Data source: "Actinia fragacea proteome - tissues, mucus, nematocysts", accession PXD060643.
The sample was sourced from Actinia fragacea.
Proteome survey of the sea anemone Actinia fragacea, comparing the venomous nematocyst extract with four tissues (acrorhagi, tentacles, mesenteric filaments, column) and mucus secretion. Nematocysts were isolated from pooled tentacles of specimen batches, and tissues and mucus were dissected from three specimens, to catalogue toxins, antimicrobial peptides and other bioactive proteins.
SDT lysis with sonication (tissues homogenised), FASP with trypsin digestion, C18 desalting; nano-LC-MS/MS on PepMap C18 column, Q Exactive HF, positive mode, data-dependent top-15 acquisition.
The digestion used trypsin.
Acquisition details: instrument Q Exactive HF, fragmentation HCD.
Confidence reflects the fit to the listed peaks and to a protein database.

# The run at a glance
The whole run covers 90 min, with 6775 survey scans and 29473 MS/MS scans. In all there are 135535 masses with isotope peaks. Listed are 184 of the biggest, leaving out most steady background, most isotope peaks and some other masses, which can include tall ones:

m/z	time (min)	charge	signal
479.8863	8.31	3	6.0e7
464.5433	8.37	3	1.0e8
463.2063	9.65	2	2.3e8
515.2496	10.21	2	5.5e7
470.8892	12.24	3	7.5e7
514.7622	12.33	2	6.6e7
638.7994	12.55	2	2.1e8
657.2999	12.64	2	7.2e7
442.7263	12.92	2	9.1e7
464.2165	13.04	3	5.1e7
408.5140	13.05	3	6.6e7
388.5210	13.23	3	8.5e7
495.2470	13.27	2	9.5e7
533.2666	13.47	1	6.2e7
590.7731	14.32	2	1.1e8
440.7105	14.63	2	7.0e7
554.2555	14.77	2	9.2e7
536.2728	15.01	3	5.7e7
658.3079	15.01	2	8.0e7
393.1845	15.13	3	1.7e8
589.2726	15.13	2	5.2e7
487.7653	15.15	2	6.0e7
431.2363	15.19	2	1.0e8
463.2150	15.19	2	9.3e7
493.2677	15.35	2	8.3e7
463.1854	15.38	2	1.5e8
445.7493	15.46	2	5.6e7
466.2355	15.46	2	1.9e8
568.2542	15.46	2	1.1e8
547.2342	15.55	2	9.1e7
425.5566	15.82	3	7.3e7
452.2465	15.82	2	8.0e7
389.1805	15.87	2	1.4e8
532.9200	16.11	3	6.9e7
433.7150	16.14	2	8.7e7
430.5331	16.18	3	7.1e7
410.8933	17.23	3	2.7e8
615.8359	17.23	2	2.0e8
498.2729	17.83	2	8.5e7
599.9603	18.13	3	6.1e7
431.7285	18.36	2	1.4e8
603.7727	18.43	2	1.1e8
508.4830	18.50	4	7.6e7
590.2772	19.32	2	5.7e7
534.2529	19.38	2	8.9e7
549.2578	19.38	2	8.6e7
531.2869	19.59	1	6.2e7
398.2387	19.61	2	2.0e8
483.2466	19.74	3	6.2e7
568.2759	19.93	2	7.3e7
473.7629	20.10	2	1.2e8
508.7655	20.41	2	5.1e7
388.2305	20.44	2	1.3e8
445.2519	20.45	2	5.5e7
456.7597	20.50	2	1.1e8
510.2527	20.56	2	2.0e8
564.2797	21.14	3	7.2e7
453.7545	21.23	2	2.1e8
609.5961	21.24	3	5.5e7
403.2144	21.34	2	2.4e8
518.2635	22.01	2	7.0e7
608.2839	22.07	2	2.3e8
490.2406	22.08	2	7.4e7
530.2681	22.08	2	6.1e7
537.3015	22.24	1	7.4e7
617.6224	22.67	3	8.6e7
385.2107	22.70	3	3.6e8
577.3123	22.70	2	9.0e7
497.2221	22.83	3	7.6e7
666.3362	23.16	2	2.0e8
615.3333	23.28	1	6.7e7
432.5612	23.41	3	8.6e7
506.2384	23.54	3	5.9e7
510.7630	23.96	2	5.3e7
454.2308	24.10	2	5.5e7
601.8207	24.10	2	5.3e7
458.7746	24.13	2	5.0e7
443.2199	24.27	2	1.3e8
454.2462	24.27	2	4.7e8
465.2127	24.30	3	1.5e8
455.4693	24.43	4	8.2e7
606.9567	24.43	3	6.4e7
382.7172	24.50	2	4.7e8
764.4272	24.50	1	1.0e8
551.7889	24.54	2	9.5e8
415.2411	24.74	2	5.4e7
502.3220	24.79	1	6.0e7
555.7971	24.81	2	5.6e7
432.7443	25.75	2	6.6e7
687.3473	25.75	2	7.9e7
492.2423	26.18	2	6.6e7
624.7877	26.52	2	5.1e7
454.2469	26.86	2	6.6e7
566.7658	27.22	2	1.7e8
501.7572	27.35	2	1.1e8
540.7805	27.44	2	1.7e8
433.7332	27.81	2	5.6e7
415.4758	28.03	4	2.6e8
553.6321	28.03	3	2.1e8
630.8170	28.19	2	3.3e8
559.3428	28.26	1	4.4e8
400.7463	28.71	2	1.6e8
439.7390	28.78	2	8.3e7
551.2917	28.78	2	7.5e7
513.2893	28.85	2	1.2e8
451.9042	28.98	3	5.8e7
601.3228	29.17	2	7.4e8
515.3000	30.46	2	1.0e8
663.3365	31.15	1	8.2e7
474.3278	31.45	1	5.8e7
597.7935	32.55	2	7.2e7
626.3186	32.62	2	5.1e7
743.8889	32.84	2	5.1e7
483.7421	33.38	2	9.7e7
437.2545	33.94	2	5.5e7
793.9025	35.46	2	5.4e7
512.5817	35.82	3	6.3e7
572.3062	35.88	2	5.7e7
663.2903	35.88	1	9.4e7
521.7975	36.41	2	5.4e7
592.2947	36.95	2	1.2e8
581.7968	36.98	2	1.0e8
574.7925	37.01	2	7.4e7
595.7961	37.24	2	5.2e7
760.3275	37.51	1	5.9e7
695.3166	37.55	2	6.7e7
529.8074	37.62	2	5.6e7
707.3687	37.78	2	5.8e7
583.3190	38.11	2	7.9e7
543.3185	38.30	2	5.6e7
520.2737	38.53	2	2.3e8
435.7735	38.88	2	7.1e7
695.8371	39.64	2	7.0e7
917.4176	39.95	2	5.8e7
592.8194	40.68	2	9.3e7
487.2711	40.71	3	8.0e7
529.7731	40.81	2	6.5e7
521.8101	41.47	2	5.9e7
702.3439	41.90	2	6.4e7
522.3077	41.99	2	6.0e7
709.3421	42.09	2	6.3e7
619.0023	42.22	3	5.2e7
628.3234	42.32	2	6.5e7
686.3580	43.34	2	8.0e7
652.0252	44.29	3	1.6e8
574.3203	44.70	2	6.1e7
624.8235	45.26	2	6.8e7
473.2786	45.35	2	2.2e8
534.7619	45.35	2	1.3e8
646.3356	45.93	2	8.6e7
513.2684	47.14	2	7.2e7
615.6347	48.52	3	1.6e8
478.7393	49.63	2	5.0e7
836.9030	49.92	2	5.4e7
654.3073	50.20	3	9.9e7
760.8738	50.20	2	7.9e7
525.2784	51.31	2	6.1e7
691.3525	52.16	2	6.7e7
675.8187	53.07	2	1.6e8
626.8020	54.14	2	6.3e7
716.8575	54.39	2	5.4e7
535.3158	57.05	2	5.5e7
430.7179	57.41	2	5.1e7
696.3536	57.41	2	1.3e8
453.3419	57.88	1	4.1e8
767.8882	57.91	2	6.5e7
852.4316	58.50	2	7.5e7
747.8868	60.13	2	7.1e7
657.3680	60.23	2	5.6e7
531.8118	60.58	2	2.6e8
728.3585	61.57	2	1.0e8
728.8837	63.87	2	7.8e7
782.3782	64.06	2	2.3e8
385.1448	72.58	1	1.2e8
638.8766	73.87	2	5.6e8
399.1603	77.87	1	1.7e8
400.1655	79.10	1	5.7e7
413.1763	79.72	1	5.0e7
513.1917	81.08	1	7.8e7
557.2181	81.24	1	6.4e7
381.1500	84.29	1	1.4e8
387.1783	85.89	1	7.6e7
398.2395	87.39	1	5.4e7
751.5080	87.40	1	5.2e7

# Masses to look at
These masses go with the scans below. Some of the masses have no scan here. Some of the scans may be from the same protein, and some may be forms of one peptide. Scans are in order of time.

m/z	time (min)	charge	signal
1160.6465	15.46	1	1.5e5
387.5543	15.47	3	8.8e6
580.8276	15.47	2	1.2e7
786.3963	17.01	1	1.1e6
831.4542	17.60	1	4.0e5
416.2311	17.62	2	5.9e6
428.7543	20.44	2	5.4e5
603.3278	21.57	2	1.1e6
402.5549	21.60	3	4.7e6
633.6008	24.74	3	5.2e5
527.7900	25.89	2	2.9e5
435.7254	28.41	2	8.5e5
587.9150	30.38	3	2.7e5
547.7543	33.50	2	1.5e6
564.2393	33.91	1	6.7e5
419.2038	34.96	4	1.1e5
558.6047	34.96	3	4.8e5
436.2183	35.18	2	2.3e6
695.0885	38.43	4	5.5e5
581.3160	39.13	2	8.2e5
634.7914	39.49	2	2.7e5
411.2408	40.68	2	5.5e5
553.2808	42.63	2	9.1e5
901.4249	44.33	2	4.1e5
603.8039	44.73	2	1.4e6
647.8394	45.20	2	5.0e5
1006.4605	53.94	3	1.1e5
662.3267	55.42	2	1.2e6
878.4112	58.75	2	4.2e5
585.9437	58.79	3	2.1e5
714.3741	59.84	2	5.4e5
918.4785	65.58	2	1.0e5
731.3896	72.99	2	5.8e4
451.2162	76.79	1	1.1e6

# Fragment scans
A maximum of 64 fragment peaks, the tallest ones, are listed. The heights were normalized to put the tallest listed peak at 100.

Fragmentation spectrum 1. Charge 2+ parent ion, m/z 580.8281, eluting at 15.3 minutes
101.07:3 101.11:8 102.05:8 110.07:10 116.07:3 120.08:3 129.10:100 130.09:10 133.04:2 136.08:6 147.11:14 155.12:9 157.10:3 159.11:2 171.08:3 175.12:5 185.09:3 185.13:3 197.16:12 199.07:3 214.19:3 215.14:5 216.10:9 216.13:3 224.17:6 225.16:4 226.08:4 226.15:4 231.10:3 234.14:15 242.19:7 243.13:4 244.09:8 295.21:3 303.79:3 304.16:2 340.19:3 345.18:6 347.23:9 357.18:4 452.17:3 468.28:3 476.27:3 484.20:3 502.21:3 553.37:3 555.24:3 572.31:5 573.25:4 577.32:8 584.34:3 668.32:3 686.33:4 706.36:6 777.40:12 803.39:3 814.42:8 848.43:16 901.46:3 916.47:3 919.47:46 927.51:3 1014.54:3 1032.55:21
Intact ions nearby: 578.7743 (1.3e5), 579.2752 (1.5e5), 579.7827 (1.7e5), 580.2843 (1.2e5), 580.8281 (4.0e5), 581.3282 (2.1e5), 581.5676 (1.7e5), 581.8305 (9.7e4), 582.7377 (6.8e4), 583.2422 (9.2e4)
Annotation: 147.11 [y(1)], 234.14 [y(2)], 347.23 [y(3)], 476.27 [y(4)], 919.47 [y(8)], 1032.55 [y(9)], 242.19 [b(2)], 814.42 [b(7)], 927.51 [b(8)], 1014.54 [b(9)], 129.10 [y(1)-H2O], 130.09 [y(1)-NH3], 216.13 [y(2)-H2O], 901.46 [y(8)-H2O], 224.17 [b(2)-H2O], 225.16 [b(2)-NH3], 101.11 [a(1)], 214.19 [a(2)], 572.31 [prec-NH3++], 102.05 [immonium E]
Proposed sequence: KITENVELSK
Confidence: secure, 98%
Could also be: nothing close
Protein: Uncharacterized protein LOC116302132 (LOC116302132, A0A6P8IJX3, Actinia tenebrosa)

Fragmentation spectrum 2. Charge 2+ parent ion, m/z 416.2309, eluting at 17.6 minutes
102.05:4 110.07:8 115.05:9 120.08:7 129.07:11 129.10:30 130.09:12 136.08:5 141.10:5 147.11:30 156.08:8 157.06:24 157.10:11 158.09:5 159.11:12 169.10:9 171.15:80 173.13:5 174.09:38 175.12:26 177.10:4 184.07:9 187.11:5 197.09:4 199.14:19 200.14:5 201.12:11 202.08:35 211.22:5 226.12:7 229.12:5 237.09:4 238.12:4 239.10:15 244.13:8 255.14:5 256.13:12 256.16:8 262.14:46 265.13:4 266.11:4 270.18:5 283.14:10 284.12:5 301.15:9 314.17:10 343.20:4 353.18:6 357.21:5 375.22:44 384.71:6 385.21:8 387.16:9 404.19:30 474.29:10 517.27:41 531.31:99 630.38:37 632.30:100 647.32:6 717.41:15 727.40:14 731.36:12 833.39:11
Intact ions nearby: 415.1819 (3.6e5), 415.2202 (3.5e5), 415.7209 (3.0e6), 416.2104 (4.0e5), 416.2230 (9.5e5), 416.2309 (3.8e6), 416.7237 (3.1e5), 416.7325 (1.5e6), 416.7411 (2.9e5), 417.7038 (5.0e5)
Annotation: 147.11 [y(1)], 262.14 [y(2)], 375.22 [y(3)], 474.29 [y(4)], 531.31 [y(5)], 630.38 [y(6)], 717.41 [y(7)], 202.08 [b(2)], 301.15 [b(3)], 129.10 [y(1)-H2O], 130.09 [y(1)-NH3], 244.13 [y(2)-H2O], 357.21 [y(3)-H2O], 184.07 [b(2)-H2O], 283.14 [b(3)-H2O], 284.12 [b(3)-NH3], 174.09 [a(2)], 256.16 [VGV internal], 270.18 [GVL internal], 343.20 [SVGV internal], 385.21 [GVLD internal]
Proposed sequence: NSVGVLDK
Confidence: secure, 99%
Could also be: nothing close
Protein: Uncharacterized protein LOC116306312 (LOC116306312, A0A6P8J3P4, Actinia tenebrosa)

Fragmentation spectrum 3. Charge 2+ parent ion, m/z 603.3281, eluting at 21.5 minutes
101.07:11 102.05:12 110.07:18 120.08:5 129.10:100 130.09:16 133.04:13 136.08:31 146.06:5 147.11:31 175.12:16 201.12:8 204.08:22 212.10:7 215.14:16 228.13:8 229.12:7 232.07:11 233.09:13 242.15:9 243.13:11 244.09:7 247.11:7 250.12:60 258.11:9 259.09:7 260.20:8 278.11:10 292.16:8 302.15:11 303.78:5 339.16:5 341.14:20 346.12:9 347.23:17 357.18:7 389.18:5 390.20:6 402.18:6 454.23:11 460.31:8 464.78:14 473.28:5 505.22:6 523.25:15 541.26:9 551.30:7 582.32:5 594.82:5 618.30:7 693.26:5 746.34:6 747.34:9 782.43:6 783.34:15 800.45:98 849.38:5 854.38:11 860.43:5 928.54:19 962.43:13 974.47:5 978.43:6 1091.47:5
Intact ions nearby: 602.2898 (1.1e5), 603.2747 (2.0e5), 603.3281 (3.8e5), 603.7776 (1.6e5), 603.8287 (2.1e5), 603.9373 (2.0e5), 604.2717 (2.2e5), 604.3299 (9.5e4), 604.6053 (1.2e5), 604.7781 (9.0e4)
Annotation: 147.11 [y(1)], 260.20 [y(2)], 347.23 [y(3)], 460.31 [y(4)], 800.45 [y(7)], 928.54 [y(8)], 464.78 [y(8)++], 278.11 [b(2)], 746.34 [b(6)], 129.10 [y(1)-H2O], 130.09 [y(1)-NH3], 782.43 [y(7)-H2O], 389.18 [b(3)-NH3], 250.12 [a(2)], 594.82 [prec-NH3++], 339.16 [NEI-H2O internal], 341.14 [PNE internal], 357.18 [NEI internal], 454.23 [PNEI internal], 541.26 [PNEIS internal], 102.05 [immonium E], 136.08 [immonium Y]
Proposed sequence: NYKPNEISLK
Confidence: secure, 99%
Could also be: nothing close
Protein: Heat shock protein beta-6-like (LOC116303826, A0A6P8IQR8, Actinia tenebrosa)

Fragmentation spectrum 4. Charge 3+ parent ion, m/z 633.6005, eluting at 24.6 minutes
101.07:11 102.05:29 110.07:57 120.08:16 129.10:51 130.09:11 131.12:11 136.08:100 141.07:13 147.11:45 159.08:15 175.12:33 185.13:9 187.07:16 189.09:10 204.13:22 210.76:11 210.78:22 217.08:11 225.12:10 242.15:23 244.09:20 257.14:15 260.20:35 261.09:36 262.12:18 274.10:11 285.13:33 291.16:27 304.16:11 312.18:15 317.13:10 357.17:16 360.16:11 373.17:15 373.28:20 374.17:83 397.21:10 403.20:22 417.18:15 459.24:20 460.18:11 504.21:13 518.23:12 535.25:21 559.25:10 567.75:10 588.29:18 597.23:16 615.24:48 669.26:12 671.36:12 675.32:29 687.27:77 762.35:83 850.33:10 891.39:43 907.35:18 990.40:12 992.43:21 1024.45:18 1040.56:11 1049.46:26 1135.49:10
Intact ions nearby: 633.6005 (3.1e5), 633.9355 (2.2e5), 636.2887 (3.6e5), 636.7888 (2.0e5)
Annotation: 175.12 [y(1)], 312.18 [y(2)], 459.24 [y(3)], 588.29 [y(4)], 675.32 [y(5)], 762.35 [y(6)], 891.39 [y(7)], 992.43 [y(8)], 1049.46 [y(9)], 285.13 [b(2)], 687.27 [b(6)], 850.33 [b(7)], 907.35 [b(8)], 669.26 [b(6)-H2O], 990.40 [b(9)-H2O], 257.14 [a(2)], 141.07 [GT-H2O internal], 159.08 [GT internal], 187.07 [EG internal], 189.09 [SE-CO internal], 217.08 [SE internal], 274.10 [SEG internal], 102.05 [immonium E], 110.07 [immonium H], 120.08 [immonium F], 136.08 [immonium Y]
Proposed sequence: HFSEGEYGTESSEFHR
Confidence: secure, 99%
Could also be: nothing close
Protein: Heat shock protein beta-6-like (LOC116303826, A0A6P8IQR8, Actinia tenebrosa)

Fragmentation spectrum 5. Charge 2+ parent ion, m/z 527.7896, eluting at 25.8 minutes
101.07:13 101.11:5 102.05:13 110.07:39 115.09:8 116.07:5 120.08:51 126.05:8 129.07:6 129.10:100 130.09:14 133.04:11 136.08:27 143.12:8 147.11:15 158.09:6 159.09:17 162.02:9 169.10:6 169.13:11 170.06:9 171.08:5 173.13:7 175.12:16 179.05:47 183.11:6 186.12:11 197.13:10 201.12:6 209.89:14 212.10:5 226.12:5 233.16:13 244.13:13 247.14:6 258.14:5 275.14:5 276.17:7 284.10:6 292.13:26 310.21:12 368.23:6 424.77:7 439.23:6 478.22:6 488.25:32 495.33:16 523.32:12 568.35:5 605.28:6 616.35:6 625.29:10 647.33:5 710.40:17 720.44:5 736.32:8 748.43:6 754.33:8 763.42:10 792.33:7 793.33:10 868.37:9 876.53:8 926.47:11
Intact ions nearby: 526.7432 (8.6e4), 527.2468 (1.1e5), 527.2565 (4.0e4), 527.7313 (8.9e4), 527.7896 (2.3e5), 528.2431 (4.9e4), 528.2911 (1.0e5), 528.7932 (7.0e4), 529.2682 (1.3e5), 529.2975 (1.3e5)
Annotation: 179.05 [y(1)], 292.13 [y(2)], 488.25 [y(4)], 616.35 [y(5)], 763.42 [y(6)], 926.47 [y(7)], 439.23 [b(3)], 876.53 [b(7)], 275.14 [b(2)-NH3], 101.11 [a(1)], 310.21 [PVL internal], 120.08 [immonium F], 133.04 [immonium C(cam)], 136.08 [immonium Y]
Proposed sequence: KYFKPVLC[+57.0215]
Confidence: secure, 99%
Could also be: nothing close
Protein: Uncharacterized protein LOC116306312 (LOC116306312, A0A6P8J3P4, Actinia tenebrosa)

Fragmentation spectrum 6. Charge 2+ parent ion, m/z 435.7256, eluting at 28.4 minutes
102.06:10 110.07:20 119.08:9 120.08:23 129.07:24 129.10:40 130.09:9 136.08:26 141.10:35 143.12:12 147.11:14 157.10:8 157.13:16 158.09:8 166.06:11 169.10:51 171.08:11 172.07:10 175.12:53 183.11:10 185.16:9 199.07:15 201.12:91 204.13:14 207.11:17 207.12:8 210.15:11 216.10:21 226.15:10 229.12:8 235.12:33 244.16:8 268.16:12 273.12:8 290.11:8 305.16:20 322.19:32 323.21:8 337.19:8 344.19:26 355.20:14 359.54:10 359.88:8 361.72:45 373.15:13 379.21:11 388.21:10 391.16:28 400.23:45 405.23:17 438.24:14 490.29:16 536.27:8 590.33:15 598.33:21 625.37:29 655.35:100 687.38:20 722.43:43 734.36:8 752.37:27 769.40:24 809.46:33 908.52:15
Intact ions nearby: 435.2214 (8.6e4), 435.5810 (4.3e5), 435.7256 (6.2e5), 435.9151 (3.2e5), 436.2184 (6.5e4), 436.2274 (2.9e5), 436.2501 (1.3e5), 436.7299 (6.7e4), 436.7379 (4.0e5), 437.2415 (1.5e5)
Annotation: 175.12 [y(1)], 322.19 [y(2)], 598.33 [y(4)], 655.35 [y(5)], 769.40 [y(6)], 216.10 [b(2)], 273.12 [b(3)], 158.09 [y(1)-NH3], 305.16 [y(2)-NH3], 752.37 [y(6)-NH3], 199.07 [b(2)-NH3], 120.08 [immonium F], 136.08 [immonium Y]
Proposed sequence: TNGYIFR
Confidence: probable, 95%
Could also be: nothing close
Protein: Uncharacterized protein LOC116306312 (LOC116306312, A0A6P8J3P4, Actinia tenebrosa)

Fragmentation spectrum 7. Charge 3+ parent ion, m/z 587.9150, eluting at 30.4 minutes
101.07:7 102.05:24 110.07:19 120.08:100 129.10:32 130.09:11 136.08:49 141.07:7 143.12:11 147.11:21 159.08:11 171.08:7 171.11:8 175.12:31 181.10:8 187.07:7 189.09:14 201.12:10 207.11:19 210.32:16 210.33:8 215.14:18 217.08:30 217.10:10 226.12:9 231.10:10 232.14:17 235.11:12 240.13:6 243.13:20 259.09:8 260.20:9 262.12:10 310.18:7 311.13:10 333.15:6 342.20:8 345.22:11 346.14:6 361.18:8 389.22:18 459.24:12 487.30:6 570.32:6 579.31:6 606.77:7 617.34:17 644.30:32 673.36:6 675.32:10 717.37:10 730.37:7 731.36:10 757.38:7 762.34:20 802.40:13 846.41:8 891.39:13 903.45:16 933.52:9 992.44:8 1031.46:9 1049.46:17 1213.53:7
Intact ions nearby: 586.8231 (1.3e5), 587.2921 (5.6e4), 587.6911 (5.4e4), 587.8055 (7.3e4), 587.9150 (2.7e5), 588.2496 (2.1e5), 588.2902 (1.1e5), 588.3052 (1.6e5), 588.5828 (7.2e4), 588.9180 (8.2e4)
Against scan 4, this peptide measures about 137.06 Da lighter. The peaks in common include that scan's y(1), y(3), y(5), y(6), y(7), y(8) and y(9).
Annotation: 175.12 [y(1)], 459.24 [y(3)], 675.32 [y(5)], 762.34 [y(6)], 891.39 [y(7)], 992.44 [y(8)], 1049.46 [y(9)], 606.77 [y(10)++], 235.11 [b(2)], 1031.46 [y(9)-H2O], 217.10 [b(2)-H2O], 346.14 [b(3)-H2O], 207.11 [a(2)], 102.05 [immonium E], 110.07 [immonium H], 120.08 [immonium F], 136.08 [immonium Y]
Proposed sequence: FSEGEYGTESSEFHR
Confidence: secure, 99%
Could also be: nothing close
Protein: Heat shock protein beta-6-like (LOC116303826, A0A6P8IQR8, Actinia tenebrosa)

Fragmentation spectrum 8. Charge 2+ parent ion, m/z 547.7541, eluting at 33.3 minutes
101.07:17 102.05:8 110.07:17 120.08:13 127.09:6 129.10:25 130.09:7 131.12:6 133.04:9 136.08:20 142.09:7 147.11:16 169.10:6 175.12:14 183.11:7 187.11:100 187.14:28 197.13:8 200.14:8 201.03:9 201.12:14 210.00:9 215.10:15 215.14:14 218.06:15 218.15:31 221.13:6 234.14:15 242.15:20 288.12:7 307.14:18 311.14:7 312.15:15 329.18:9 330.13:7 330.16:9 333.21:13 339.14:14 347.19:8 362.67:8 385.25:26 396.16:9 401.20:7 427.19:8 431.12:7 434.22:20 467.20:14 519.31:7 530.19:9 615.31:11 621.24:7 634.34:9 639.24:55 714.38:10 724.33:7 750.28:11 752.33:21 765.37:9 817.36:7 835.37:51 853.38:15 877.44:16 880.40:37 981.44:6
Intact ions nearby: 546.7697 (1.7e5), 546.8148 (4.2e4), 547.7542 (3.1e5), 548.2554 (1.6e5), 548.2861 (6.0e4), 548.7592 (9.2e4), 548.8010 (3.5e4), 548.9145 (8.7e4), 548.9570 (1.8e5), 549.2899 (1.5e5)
Annotation: 147.11 [y(1)], 234.14 [y(2)], 333.21 [y(3)], 519.31 [y(5)], 634.34 [y(6)], 765.37 [y(7)], 880.40 [y(8)], 215.10 [b(2)], 330.13 [b(3)], 129.10 [y(1)-H2O], 130.09 [y(1)-NH3], 187.11 [a(2)], 401.20 [DSVV internal]
Proposed sequence: DVDMDSVVSK
Confidence: secure, 99%
Could also be: nothing close
Protein: Heat shock protein beta-6-like (LOC116303826, A0A6P8IQR8, Actinia tenebrosa)

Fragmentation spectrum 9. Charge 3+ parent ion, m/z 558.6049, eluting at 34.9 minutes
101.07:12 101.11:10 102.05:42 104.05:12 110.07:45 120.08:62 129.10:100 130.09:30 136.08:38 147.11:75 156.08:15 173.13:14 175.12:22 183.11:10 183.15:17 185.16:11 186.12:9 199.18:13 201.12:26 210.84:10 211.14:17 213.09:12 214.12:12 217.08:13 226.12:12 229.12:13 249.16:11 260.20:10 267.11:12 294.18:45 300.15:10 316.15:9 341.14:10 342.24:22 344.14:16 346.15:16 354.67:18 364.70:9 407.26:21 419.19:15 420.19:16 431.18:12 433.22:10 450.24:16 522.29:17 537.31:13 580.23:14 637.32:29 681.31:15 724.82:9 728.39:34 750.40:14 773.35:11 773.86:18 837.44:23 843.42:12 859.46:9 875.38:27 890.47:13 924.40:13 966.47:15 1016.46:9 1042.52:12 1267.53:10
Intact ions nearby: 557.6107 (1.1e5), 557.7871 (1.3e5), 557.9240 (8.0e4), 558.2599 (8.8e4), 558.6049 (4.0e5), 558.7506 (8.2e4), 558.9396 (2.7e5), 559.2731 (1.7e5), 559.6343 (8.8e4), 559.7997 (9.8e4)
Annotation: 147.11 [y(1)], 294.18 [y(2)], 407.26 [y(3)], 522.29 [y(4)], 637.32 [y(5)], 750.40 [y(6)], 837.44 [y(7)], 966.47 [y(8)], 681.31 [y(11)++], 724.82 [y(12)++], 773.35 [y(13)++], 450.24 [b(4)], 354.67 [b(6)++], 419.19 [b(7)++], 924.40 [b(8)], 1267.53 [b(11)], 129.10 [y(1)-H2O], 130.09 [y(1)-NH3], 433.22 [b(4)-NH3], 346.15 [b(6)-NH3++], 101.11 [a(1)], 173.13 [SL-CO internal], 183.11 [SL-H2O internal], 201.12 [SL internal], 217.08 [ES internal], 229.12 [LD internal], 267.11 [HE internal], 316.15 [SLD internal], 344.14 [LDD internal], 431.18 [SLDD internal], 580.23 [PSHEE internal], 102.05 [immonium E], 110.07 [immonium H], 120.08 [immonium F], 773.86 [y(13)++ M+1]
Proposed sequence: KPSHEEESLDDIFK
Confidence: secure, 99%
Could also be: nothing close
Protein: Transcription initiation factor TFIID subunit 7-like (LOC116304420, A0A6P8ISQ7, Actinia tenebrosa)

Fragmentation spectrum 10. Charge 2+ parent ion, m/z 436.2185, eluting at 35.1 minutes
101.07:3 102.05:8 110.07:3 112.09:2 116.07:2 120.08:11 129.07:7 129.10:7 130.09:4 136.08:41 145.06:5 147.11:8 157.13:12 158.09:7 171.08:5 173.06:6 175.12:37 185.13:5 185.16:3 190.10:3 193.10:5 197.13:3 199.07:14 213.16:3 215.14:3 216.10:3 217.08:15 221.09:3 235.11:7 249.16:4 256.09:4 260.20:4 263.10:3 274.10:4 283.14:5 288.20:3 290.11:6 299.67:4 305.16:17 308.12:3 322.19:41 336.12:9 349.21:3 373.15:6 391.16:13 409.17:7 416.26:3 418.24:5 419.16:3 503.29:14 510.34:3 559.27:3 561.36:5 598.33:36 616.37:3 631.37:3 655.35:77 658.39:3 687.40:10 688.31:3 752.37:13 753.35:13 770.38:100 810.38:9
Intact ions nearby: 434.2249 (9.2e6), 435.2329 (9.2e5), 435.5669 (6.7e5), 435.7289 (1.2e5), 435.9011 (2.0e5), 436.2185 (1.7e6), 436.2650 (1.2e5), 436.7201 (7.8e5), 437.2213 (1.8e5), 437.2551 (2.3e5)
Relative to scan 6, the neutral mass is about 0.99 Da heavier. The peaks in common include scan 6's y(1), y(2), y(4) and y(5). Shifted by that mass: that scan's b(2) to 217.08, b(3) to 274.10, y(6) to 770.38.
Annotation: 175.12 [y(1)], 322.19 [y(2)], 598.33 [y(4)], 299.67 [y(4)++], 655.35 [y(5)], 770.38 [y(6)], 217.08 [b(2)], 274.10 [b(3)], 158.09 [y(1)-NH3], 305.16 [y(2)-NH3], 418.24 [y(3)-NH3], 753.35 [y(6)-NH3], 199.07 [b(2)-H2O], 256.09 [b(3)-H2O], 419.16 [b(4)-H2O], 145.06 [N[+0.9840]G-CO internal], 173.06 [N[+0.9840]G internal], 193.10 [GY-CO internal], 221.09 [GY internal], 336.12 [N[+0.9840]GY internal], 112.09 [immonium R-NH3], 120.08 [immonium F], 136.08 [immonium Y]
Proposed sequence: TN[+0.9840]GYIFR
Confidence: secure, 99%
Could also be: nothing close
Protein: Uncharacterized protein LOC116306312 (LOC116306312, A0A6P8J3P4, Actinia tenebrosa)

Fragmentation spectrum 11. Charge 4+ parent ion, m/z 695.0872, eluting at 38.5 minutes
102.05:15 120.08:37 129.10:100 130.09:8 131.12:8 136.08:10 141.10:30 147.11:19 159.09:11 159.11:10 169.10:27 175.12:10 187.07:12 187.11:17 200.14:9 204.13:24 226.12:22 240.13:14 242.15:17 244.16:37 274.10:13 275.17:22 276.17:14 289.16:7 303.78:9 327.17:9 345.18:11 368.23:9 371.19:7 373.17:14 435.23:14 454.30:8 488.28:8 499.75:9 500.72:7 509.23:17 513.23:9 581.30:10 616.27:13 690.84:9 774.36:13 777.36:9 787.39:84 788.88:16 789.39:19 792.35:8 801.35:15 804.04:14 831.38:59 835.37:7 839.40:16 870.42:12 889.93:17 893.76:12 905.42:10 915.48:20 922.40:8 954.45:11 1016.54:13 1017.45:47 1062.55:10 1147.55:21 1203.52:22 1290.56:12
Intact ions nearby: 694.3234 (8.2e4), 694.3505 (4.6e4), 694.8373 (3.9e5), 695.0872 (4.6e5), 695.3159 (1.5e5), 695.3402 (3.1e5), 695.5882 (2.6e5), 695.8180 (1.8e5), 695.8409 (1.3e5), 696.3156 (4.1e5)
Annotation: 147.11 [y(1)], 204.13 [y(2)], 275.17 [y(3)], 804.04 [y(22)+++], 870.42 [y(24)+++], 169.10 [b(2)], 240.13 [b(3)], 368.23 [b(4)], 435.23 [b(8)++], 499.75 [b(9)++], 801.35 [b(15)++], 129.10 [y(1)-H2O], 130.09 [y(1)-NH3], 187.11 [y(2)-NH3], 831.38 [y(16)-NH3++], 792.35 [b(15)-H2O++], 141.10 [a(2)], 102.05 [immonium E], 120.08 [immonium F]
Proposed sequence: PAAKPQFEETTGNDDLFKPSDDVAGK
Confidence: probable, 90%
Could also be: nothing close
Protein: Transcription initiation factor TFIID subunit 7-like (LOC116304420, A0A6P8ISQ7, Actinia tenebrosa)

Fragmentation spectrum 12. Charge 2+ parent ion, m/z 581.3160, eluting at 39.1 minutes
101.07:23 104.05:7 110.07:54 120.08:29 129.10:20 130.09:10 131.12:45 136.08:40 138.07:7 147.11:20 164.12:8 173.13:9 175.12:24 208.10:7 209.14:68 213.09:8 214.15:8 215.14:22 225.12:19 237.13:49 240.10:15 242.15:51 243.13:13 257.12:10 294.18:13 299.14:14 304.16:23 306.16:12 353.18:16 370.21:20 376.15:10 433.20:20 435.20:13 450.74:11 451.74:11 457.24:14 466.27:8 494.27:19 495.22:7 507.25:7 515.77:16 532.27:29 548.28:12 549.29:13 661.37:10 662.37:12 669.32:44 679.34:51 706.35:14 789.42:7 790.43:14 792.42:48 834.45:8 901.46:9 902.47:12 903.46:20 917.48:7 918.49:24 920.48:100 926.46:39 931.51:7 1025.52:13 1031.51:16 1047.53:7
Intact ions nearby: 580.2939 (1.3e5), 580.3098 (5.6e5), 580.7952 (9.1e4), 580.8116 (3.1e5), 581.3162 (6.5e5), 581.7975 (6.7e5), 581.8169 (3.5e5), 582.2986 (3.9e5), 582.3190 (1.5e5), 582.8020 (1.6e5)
Annotation: 175.12 [y(1)], 304.16 [y(2)], 433.20 [y(3)], 532.27 [y(4)], 679.34 [y(5)], 792.42 [y(6)], 920.48 [y(7)], 242.15 [b(2)], 370.21 [b(3)], 902.47 [y(7)-H2O], 903.46 [y(7)-NH3], 451.74 [y(7)-H2O++], 1031.51 [y(8)-NH3], 515.77 [y(8)-H2O++], 225.12 [b(2)-NH3], 353.18 [b(3)-NH3], 214.15 [a(2)], 101.07 [immonium Q], 120.08 [immonium F]
Proposed sequence: LQQLFVEER
Confidence: secure, 99%
Could also be: nothing close
Protein: Uncharacterized protein LOC116306312 (LOC116306312, A0A6P8J3P4, Actinia tenebrosa)

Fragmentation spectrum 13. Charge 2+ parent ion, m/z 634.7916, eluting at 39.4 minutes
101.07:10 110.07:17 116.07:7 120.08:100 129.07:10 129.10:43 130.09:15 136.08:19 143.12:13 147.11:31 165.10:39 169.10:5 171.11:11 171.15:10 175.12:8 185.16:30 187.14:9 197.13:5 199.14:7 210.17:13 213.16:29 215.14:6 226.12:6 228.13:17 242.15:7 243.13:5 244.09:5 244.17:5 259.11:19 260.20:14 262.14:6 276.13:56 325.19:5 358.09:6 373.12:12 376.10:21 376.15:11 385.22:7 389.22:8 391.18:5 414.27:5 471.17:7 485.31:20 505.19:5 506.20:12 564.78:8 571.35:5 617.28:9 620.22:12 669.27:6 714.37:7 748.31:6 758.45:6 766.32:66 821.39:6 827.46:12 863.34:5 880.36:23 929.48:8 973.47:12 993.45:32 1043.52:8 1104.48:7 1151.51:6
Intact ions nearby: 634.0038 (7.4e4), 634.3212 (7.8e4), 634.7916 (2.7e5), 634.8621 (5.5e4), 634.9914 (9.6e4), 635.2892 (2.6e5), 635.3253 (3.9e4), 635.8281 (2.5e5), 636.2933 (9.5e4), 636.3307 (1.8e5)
Annotation: 147.11 [y(1)], 262.14 [y(2)], 391.18 [y(3)], 506.20 [y(4)], 669.27 [y(5)], 766.32 [y(6)], 880.36 [y(7)], 993.45 [y(8)], 276.13 [b(2)], 389.22 [b(3)], 129.10 [y(1)-H2O], 130.09 [y(1)-NH3], 748.31 [y(6)-H2O], 863.34 [y(7)-NH3], 259.11 [b(2)-NH3], 228.13 [LN internal], 242.15 [QL internal], 325.19 [LNP internal], 376.15 [PYD internal], 505.19 [PYDE internal], 620.22 [PYDED internal], 101.07 [immonium Q], 120.08 [immonium F], 136.08 [immonium Y]
Proposed sequence: FQLNPYDEDK
Confidence: secure, 99%
Could also be: nothing close
Protein: Uncharacterized protein LOC116306312 (LOC116306312, A0A6P8J3P4, Actinia tenebrosa)

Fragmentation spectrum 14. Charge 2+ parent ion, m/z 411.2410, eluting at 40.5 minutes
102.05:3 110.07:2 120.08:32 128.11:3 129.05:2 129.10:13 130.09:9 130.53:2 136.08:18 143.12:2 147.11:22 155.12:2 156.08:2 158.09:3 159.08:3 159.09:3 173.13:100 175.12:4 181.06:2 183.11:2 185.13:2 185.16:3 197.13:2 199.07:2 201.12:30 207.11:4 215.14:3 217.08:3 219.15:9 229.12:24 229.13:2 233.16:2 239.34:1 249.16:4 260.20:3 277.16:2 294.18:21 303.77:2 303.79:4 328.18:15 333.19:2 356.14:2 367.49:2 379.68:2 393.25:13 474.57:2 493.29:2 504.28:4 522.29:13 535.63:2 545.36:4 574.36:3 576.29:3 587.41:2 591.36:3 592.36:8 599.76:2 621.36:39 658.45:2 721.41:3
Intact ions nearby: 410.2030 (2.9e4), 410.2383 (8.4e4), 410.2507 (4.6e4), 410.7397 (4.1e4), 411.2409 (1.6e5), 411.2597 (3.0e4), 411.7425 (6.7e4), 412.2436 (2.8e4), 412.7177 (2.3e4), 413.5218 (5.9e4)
Annotation: 147.11 [y(1)], 294.18 [y(2)], 393.25 [y(3)], 522.29 [y(4)], 621.36 [y(5)], 201.12 [b(2)], 129.10 [y(1)-H2O], 130.09 [y(1)-NH3], 277.16 [y(2)-NH3], 504.28 [y(4)-H2O], 183.11 [b(2)-H2O], 173.13 [a(2)], 229.12 [VE internal], 328.18 [VEV internal], 102.05 [immonium E], 120.08 [immonium F]
Proposed sequence: SLVEVFK
Confidence: secure, 99%
Could also be: nothing close
Protein: Caspase-3-like (LOC116305833, A0A6P8J0G4, Actinia tenebrosa)

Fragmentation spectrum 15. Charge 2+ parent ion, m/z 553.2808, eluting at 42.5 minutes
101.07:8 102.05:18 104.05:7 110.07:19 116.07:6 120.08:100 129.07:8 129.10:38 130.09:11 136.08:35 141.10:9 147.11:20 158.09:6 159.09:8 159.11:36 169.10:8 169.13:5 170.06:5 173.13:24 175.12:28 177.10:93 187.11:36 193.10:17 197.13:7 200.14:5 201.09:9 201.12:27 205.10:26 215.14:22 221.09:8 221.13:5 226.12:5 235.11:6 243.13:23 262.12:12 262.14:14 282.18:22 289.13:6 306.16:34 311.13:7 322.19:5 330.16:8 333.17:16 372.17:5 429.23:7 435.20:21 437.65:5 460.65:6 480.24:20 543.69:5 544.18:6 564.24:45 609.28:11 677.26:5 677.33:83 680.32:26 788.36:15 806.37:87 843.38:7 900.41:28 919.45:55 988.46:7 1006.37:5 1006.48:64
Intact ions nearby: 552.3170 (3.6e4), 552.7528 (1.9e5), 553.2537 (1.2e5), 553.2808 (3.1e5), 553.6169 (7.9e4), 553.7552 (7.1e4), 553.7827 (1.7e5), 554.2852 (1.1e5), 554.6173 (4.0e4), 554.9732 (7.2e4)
Annotation: 175.12 [y(1)], 306.16 [y(2)], 435.20 [y(3)], 564.24 [y(4)], 677.33 [y(5)], 806.37 [y(6)], 919.45 [y(7)], 1006.48 [y(8)], 187.11 [b(2)], 429.23 [b(4)], 158.09 [y(1)-NH3], 289.13 [y(2)-NH3], 330.16 [y(5)-H2O++], 788.36 [y(6)-H2O], 988.46 [y(8)-H2O], 169.10 [b(2)-H2O], 282.18 [b(3)-H2O], 159.11 [a(2)], 173.13 [SL-CO internal], 201.12 [SL internal], 215.14 [LE-CO internal], 243.13 [LE internal], 372.17 [EIE internal], 102.05 [immonium E], 104.05 [immonium M]
Proposed sequence: VSLEIEEMR
Confidence: secure, 99%
Could also be: nothing close
Protein: Uncharacterized protein LOC116306312 (LOC116306312, A0A6P8J3P4, Actinia tenebrosa)

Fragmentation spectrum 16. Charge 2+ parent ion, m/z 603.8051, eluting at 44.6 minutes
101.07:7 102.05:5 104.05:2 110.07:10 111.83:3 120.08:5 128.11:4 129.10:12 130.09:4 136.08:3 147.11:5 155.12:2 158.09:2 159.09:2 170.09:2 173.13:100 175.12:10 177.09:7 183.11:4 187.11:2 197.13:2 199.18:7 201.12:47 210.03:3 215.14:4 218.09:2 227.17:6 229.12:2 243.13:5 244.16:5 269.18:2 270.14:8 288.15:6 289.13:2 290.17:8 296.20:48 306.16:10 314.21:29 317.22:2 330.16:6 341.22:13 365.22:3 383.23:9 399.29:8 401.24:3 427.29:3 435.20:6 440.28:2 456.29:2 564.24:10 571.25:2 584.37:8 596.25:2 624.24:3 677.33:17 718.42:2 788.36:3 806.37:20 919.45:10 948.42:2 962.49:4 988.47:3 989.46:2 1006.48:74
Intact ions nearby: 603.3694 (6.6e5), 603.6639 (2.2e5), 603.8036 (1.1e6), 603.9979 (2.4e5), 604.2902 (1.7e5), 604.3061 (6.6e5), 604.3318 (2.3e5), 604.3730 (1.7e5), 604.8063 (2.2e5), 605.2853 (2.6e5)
Relative to scan 15, the neutral mass is about 101.05 Da heavier. The peaks in common include that scan's y(1), y(2), y(3), y(4), y(5), y(6), y(7) and y(8). Moved by the same mass: scan 15's b(2) to 288.15 (b(3) here).
Annotation: 175.12 [y(1)], 306.16 [y(2)], 435.20 [y(3)], 564.24 [y(4)], 677.33 [y(5)], 806.37 [y(6)], 919.45 [y(7)], 1006.48 [y(8)], 201.12 [b(2)], 288.15 [b(3)], 401.24 [b(4)], 158.09 [y(1)-NH3], 289.13 [y(2)-NH3], 330.16 [y(5)-H2O++], 788.36 [y(6)-H2O], 988.47 [y(8)-H2O], 989.46 [y(8)-NH3], 183.11 [b(2)-H2O], 270.14 [b(3)-H2O], 383.23 [b(4)-H2O], 173.13 [a(2)], 187.11 [VS internal], 215.14 [LE-CO internal], 243.13 [LE internal], 102.05 [immonium E], 104.05 [immonium M]
Proposed sequence: TVSLEIEEMR
Confidence: secure, 99%
Could also be: nothing close
Protein: Uncharacterized protein LOC116306312 (LOC116306312, A0A6P8J3P4, Actinia tenebrosa)

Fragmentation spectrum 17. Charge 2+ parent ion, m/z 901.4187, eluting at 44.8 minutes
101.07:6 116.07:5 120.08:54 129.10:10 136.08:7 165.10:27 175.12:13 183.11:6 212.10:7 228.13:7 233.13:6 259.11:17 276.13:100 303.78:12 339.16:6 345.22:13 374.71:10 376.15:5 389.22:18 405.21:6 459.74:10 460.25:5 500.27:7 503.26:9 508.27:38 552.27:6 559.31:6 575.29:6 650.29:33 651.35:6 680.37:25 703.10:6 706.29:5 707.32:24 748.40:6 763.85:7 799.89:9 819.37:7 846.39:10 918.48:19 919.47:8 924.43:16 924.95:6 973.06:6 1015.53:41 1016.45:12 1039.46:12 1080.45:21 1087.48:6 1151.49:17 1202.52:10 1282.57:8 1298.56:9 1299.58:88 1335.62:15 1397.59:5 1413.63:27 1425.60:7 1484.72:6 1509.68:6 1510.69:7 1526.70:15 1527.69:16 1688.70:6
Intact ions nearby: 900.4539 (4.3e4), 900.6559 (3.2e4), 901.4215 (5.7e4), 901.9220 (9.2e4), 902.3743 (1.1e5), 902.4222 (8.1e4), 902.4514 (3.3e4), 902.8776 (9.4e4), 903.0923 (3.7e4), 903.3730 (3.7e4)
Compared with scan 13, the neutral mass is about 533.25 Da heavier. Recurring here: that scan's b(2) and b(3). Moved by the same mass: that scan's y(1) to 680.37 (y(5) here), y(3) to 924.43 (y(7) here), y(4) to 1039.46 (y(8) here), y(5) to 1202.52 (y(9) here), y(6) to 1299.58 (y(10) here).
Annotation: 175.12 [y(1)], 405.21 [y(3)], 552.27 [y(4)], 680.37 [y(5)], 924.43 [y(7)], 1039.46 [y(8)], 1202.52 [y(9)], 1299.58 [y(10)], 650.29 [y(10)++], 1413.63 [y(11)], 707.32 [y(11)++], 1526.70 [y(12)], 763.85 [y(12)++], 276.13 [b(2)], 389.22 [b(3)], 503.26 [b(4)], 1282.57 [y(10)-NH3], 1509.68 [y(12)-NH3], 819.37 [y(13)-NH3++], 259.11 [b(2)-NH3], 212.10 [NP internal], 228.13 [LN internal], 376.15 [PYD internal], 101.07 [immonium Q], 120.08 [immonium F], 136.08 [immonium Y], 1510.69 [y(12)-NH3 M+1], 1527.69 [y(12) M+1]
Proposed sequence: FQLNPYDEDKFTER
Confidence: secure, 99%
Could also be: nothing close
Protein: Uncharacterized protein LOC116306312 (LOC116306312, A0A6P8J3P4, Actinia tenebrosa)

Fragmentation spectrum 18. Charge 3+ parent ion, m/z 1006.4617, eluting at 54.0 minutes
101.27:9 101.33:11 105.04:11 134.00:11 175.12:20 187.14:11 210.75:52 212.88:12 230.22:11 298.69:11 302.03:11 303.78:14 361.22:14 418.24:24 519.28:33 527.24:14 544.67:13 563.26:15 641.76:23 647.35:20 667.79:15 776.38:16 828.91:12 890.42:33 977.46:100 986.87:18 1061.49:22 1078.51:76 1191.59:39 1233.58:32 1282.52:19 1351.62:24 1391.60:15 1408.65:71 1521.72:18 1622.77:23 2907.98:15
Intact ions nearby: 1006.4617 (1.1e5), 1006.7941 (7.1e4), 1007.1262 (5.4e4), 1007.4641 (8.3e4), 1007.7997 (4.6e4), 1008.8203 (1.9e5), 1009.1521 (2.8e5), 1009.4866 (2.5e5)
Annotation: 175.12 [y(1)], 361.22 [y(3)], 418.24 [y(4)], 519.28 [y(5)], 647.35 [y(6)], 776.38 [y(7)], 890.42 [y(8)], 977.46 [y(9)], 1078.51 [y(10)], 1191.59 [y(11)], 1351.62 [y(12)], 1408.65 [y(13)], 1521.72 [y(14)], 1622.77 [y(15)], 563.26 [b(6)], 1282.52 [b(13)], 1061.49 [y(10)-NH3], 1391.60 [y(13)-NH3]
Proposed sequence: SSTSSLC[+57.0215]TSEGNAITLGC[+57.0215]LTSNEQTGSVR
Confidence: secure, 99%
Could also be: nothing close
Protein: Uncharacterized protein LOC116286842 (LOC116286842, A0A6P8GYK1, Actinia tenebrosa)

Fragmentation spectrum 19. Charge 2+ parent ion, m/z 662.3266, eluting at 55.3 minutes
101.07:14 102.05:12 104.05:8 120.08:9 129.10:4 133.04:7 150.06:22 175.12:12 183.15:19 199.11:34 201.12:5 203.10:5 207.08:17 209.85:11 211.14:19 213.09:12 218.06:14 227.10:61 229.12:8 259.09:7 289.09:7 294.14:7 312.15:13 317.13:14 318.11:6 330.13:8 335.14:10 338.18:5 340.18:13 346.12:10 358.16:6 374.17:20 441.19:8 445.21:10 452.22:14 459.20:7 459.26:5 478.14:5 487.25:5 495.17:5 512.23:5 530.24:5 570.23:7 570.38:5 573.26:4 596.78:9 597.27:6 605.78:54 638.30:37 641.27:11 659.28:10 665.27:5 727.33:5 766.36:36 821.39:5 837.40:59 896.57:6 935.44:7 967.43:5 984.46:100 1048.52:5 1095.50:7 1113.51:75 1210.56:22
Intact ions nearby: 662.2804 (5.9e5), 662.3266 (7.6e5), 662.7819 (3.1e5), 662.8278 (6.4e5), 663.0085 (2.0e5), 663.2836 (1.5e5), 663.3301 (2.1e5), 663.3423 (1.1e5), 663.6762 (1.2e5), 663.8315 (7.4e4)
Annotation: 175.12 [y(1)], 338.18 [y(2)], 452.22 [y(3)], 638.30 [y(4)], 766.36 [y(5)], 837.40 [y(6)], 984.46 [y(7)], 1113.51 [y(8)], 1210.56 [y(9)], 605.78 [y(9)++], 211.14 [b(2)], 340.18 [b(3)], 487.25 [b(4)], 967.43 [y(7)-NH3], 1095.50 [y(8)-H2O], 596.78 [y(9)-H2O++], 597.27 [y(9)-NH3++], 183.15 [a(2)], 459.26 [a(4)], 199.11 [PE-CO internal], 227.10 [PE internal], 374.17 [PEF internal], 445.21 [PEFA internal], 573.26 [PEFAQ internal], 101.07 [immonium Q], 102.05 [immonium E], 120.08 [immonium F]
Proposed sequence: LPEFAQWNYR
Confidence: secure, 99%
Could also be: nothing close
Protein: Uncharacterized protein LOC116306312 (LOC116306312, A0A6P8J3P4, Actinia tenebrosa)

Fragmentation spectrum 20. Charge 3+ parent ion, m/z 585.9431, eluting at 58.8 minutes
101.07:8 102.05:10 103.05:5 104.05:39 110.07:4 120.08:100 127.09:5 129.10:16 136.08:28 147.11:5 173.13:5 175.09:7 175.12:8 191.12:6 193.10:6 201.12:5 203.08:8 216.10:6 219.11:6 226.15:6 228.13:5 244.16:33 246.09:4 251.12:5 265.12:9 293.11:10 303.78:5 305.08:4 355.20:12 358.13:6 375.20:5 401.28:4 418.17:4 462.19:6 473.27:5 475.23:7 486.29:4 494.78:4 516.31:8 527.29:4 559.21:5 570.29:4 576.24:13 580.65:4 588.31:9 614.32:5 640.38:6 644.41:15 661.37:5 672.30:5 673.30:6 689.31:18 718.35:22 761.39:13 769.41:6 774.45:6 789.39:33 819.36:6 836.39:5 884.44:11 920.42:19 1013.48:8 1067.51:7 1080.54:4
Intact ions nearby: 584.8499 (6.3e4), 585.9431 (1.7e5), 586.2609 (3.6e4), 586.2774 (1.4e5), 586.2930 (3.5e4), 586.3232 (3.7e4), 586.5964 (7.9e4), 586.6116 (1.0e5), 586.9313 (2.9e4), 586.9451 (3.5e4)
Annotation: 147.11 [y(1)], 244.16 [y(2)], 473.27 [y(4)], 718.35 [y(6)], 789.39 [y(7)], 920.42 [y(8)], 1067.51 [y(9)], 219.11 [b(2)], 462.19 [b(4)], 576.24 [b(5)], 689.31 [b(6)], 836.39 [b(7)], 129.10 [y(1)-H2O], 226.15 [y(2)-H2O], 355.20 [y(3)-NH3], 228.13 [y(4)-H2O++], 570.29 [y(5)-NH3], 559.21 [b(5)-NH3], 672.30 [b(6)-NH3], 819.36 [b(7)-NH3], 191.12 [a(2)], 175.09 [MA-CO internal], 203.08 [MA internal], 216.10 [NT internal], 246.09 [MN internal], 358.13 [DQN internal], 375.20 [NLF internal], 418.17 [AMNT internal], 101.07 [immonium Q], 104.05 [immonium M], 120.08 [immonium F]
Proposed sequence: FADQNLFMAMNTQPK
Confidence: secure, 99%
Could also be: nothing close
Protein: Uncharacterized protein LOC116306312 (LOC116306312, A0A6P8J3P4, Actinia tenebrosa)

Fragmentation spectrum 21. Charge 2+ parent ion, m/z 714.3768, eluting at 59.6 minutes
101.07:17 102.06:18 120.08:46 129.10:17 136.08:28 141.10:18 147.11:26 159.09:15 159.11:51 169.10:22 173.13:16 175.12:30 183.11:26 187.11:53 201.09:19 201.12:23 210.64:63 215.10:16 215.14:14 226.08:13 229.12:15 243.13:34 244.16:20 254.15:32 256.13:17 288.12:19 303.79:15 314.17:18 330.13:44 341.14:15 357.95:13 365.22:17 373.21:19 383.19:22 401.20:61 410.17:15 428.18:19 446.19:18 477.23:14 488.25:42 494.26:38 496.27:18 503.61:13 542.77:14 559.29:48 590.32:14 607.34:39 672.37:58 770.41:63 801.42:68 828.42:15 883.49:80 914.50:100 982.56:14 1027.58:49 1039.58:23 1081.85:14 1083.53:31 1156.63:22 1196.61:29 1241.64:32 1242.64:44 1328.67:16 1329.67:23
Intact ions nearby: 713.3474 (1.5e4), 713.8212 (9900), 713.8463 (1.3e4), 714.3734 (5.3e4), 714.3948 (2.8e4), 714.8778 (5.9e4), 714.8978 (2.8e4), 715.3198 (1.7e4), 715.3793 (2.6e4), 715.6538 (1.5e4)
Annotation: 147.11 [y(1)], 365.22 [y(3)], 494.26 [y(4)], 607.34 [y(5)], 770.41 [y(6)], 883.49 [y(7)], 982.56 [y(8)], 1039.58 [y(9)], 1241.64 [y(11)], 1328.67 [y(12)], 187.11 [b(2)], 446.19 [b(5)], 129.10 [y(1)-H2O], 477.23 [y(4)-NH3], 590.32 [y(5)-NH3], 169.10 [b(2)-H2O], 256.13 [b(3)-H2O], 428.18 [b(5)-H2O], 159.11 [a(2)], 314.17 [IEA internal], 102.06 [immonium E], 120.08 [immonium F], 136.08 [immonium Y], 1242.64 [y(11) M+1], 1329.67 [y(12) M+1]
Proposed sequence: VSSDGVLYIEAFK
Confidence: probable, 90%
Could also be: nothing close
Protein: Heat shock protein beta-6-like (LOC116303826, A0A6P8IQR8, Actinia tenebrosa)

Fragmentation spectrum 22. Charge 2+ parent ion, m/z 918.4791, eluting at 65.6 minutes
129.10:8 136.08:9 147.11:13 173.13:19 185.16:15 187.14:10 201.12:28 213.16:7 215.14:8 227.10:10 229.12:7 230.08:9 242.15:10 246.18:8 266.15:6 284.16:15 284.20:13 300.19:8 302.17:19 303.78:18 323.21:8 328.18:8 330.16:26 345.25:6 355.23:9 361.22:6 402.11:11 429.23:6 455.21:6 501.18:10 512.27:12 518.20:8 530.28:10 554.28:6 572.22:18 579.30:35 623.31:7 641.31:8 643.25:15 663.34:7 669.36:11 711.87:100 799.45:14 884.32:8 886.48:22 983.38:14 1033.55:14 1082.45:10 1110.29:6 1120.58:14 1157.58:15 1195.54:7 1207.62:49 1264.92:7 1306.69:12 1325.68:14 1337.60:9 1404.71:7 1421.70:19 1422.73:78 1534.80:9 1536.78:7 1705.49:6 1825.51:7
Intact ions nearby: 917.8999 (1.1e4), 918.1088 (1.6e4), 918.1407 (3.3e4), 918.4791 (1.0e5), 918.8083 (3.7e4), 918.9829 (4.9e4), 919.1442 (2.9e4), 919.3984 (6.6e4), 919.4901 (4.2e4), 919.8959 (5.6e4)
Annotation: 147.11 [y(1)], 246.18 [y(2)], 345.25 [y(3)], 799.45 [y(7)], 886.48 [y(8)], 1033.55 [y(9)], 1120.58 [y(10)], 1207.62 [y(11)], 1306.69 [y(12)], 1421.70 [y(13)], 1534.80 [y(14)], 201.12 [b(2)], 302.17 [b(3)], 530.28 [b(5)], 129.10 [y(1)-H2O], 284.16 [b(3)-H2O], 512.27 [b(5)-H2O], 173.13 [a(2)], 328.18 [LDV internal], 330.16 [TLD internal], 429.23 [VTLD internal], 455.21 [PEEV internal], 554.28 [PEEVV internal]
Proposed sequence: TVTLDVSSFSPEEVVVK
Confidence: secure, 99%
Could also be: nothing close
Protein: Heat shock protein beta-6-like (LOC116303826, A0A6P8IQR8, Actinia tenebrosa)

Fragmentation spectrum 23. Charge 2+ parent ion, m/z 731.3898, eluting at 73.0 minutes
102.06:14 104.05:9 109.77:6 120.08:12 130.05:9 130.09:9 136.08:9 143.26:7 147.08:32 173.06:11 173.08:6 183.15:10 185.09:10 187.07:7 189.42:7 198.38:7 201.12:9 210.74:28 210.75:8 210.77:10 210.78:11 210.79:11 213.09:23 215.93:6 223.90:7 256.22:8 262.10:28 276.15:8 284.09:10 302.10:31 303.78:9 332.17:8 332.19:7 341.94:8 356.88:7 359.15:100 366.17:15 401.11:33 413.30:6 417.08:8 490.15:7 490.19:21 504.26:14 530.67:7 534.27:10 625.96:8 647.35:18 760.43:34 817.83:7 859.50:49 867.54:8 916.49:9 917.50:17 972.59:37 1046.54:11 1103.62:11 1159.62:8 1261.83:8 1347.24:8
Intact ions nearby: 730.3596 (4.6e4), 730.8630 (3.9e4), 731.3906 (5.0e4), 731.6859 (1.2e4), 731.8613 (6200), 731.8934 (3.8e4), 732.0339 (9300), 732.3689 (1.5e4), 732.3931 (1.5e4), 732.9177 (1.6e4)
Annotation: 147.08 [y(1)], 262.10 [y(2)], 359.15 [y(3)], 490.19 [y(4)], 366.17 [b(3)], 534.27 [b(5)], 647.35 [b(6)], 760.43 [b(7)], 859.50 [b(8)], 972.59 [b(9)], 1103.62 [b(10)], 130.05 [y(1)-NH3], 201.12 [a(2)], 185.09 [PD-CO internal], 213.09 [PD internal], 104.05 [immonium M]
Proposed sequence: DLHPAILVIMPDQ
Confidence: secure, 99%
Could also be: nothing close
Protein: Uncharacterized protein LOC116306312 (LOC116306312, A0A6P8J3P4, Actinia tenebrosa)

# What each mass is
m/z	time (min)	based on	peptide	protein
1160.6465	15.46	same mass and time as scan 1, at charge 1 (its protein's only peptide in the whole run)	KITENVELSK	Uncharacterized protein LOC116302132 (A0A6P8IJX3) (rests on one peptide)
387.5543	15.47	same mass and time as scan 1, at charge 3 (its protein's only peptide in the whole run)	KITENVELSK	Uncharacterized protein LOC116302132 (A0A6P8IJX3) (rests on one peptide)
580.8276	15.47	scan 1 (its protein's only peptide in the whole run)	KITENVELSK	Uncharacterized protein LOC116302132 (A0A6P8IJX3) (rests on one peptide)
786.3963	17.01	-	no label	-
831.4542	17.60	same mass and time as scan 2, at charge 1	NSVGVLDK	Uncharacterized protein LOC116306312 (A0A6P8J3P4)
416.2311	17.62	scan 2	NSVGVLDK	Uncharacterized protein LOC116306312 (A0A6P8J3P4)
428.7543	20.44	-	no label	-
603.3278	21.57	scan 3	NYKPNEISLK	Heat shock protein beta-6-like (A0A6P8IQR8)
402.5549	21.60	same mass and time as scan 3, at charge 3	NYKPNEISLK	Heat shock protein beta-6-like (A0A6P8IQR8)
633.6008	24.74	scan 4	HFSEGEYGTESSEFHR	Heat shock protein beta-6-like (A0A6P8IQR8)
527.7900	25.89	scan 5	KYFKPVLC[+57.0215]	Uncharacterized protein LOC116306312 (A0A6P8J3P4)
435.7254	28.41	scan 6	TNGYIFR	Uncharacterized protein LOC116306312 (A0A6P8J3P4)
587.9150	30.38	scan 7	FSEGEYGTESSEFHR	Heat shock protein beta-6-like (A0A6P8IQR8)
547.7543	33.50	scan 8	DVDMDSVVSK	Heat shock protein beta-6-like (A0A6P8IQR8)
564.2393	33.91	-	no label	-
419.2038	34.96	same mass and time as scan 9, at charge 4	KPSHEEESLDDIFK	Transcription initiation factor TFIID subunit 7-like (A0A6P8ISQ7)
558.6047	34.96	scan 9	KPSHEEESLDDIFK	Transcription initiation factor TFIID subunit 7-like (A0A6P8ISQ7)
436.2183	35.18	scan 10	TN[+0.9840]GYIFR	Uncharacterized protein LOC116306312 (A0A6P8J3P4)
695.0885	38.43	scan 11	PAAKPQFEETTGNDDLFKPSDDVAGK	Transcription initiation factor TFIID subunit 7-like (A0A6P8ISQ7)
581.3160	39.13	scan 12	LQQLFVEER	Uncharacterized protein LOC116306312 (A0A6P8J3P4)
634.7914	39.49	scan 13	FQLNPYDEDK	Uncharacterized protein LOC116306312 (A0A6P8J3P4)
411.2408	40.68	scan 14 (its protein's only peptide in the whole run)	SLVEVFK	Caspase-3-like (A0A6P8J0G4) (rests on one peptide)
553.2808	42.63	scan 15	VSLEIEEMR	Uncharacterized protein LOC116306312 (A0A6P8J3P4)
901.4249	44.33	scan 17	FQLNPYDEDKFTER	Uncharacterized protein LOC116306312 (A0A6P8J3P4)
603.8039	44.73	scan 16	TVSLEIEEMR	Uncharacterized protein LOC116306312 (A0A6P8J3P4)
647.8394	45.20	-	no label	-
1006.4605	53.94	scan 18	SSTSSLC[+57.0215]TSEGNAITLGC[+57.0215]LTSNEQTGSVR	Uncharacterized protein LOC116286842 (A0A6P8GYK1)
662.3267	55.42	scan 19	LPEFAQWNYR	Uncharacterized protein LOC116306312 (A0A6P8J3P4)
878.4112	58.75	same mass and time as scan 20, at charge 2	FADQNLFMAMNTQPK	Uncharacterized protein LOC116306312 (A0A6P8J3P4)
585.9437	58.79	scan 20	FADQNLFMAMNTQPK	Uncharacterized protein LOC116306312 (A0A6P8J3P4)
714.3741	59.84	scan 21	VSSDGVLYIEAFK	Heat shock protein beta-6-like (A0A6P8IQR8)
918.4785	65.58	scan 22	TVTLDVSSFSPEEVVVK	Heat shock protein beta-6-like (A0A6P8IQR8)
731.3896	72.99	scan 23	DLHPAILVIMPDQ	Uncharacterized protein LOC116306312 (A0A6P8J3P4)
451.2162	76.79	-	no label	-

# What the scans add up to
- Scans 2, 5, 6, 10, 12, 13, 15, 16, 17, 19, 20 and 23: 11 peptides of Uncharacterized protein LOC116306312 (LOC116306312, A0A6P8J3P4, Actinia tenebrosa). These scans cover residues 63-71, 170-179, 197-204, 271-280, 322-335, 408-422, 529-536, 593-599 and 693-705 of its 705 residues.
- Scans 3, 4, 7, 8, 21 and 22: 6 peptides of Heat shock protein beta-6-like (LOC116303826, A0A6P8IQR8, Actinia tenebrosa). These scans cover residues 15-24, 36-51, 68-80, 109-125 and 159-168 of its 198 residues.
- Scans 9 and 11: 2 peptides of Transcription initiation factor TFIID subunit 7-like (LOC116304420, A0A6P8ISQ7, Actinia tenebrosa). These scans cover residues 210-235 and 251-264 of its 318 residues.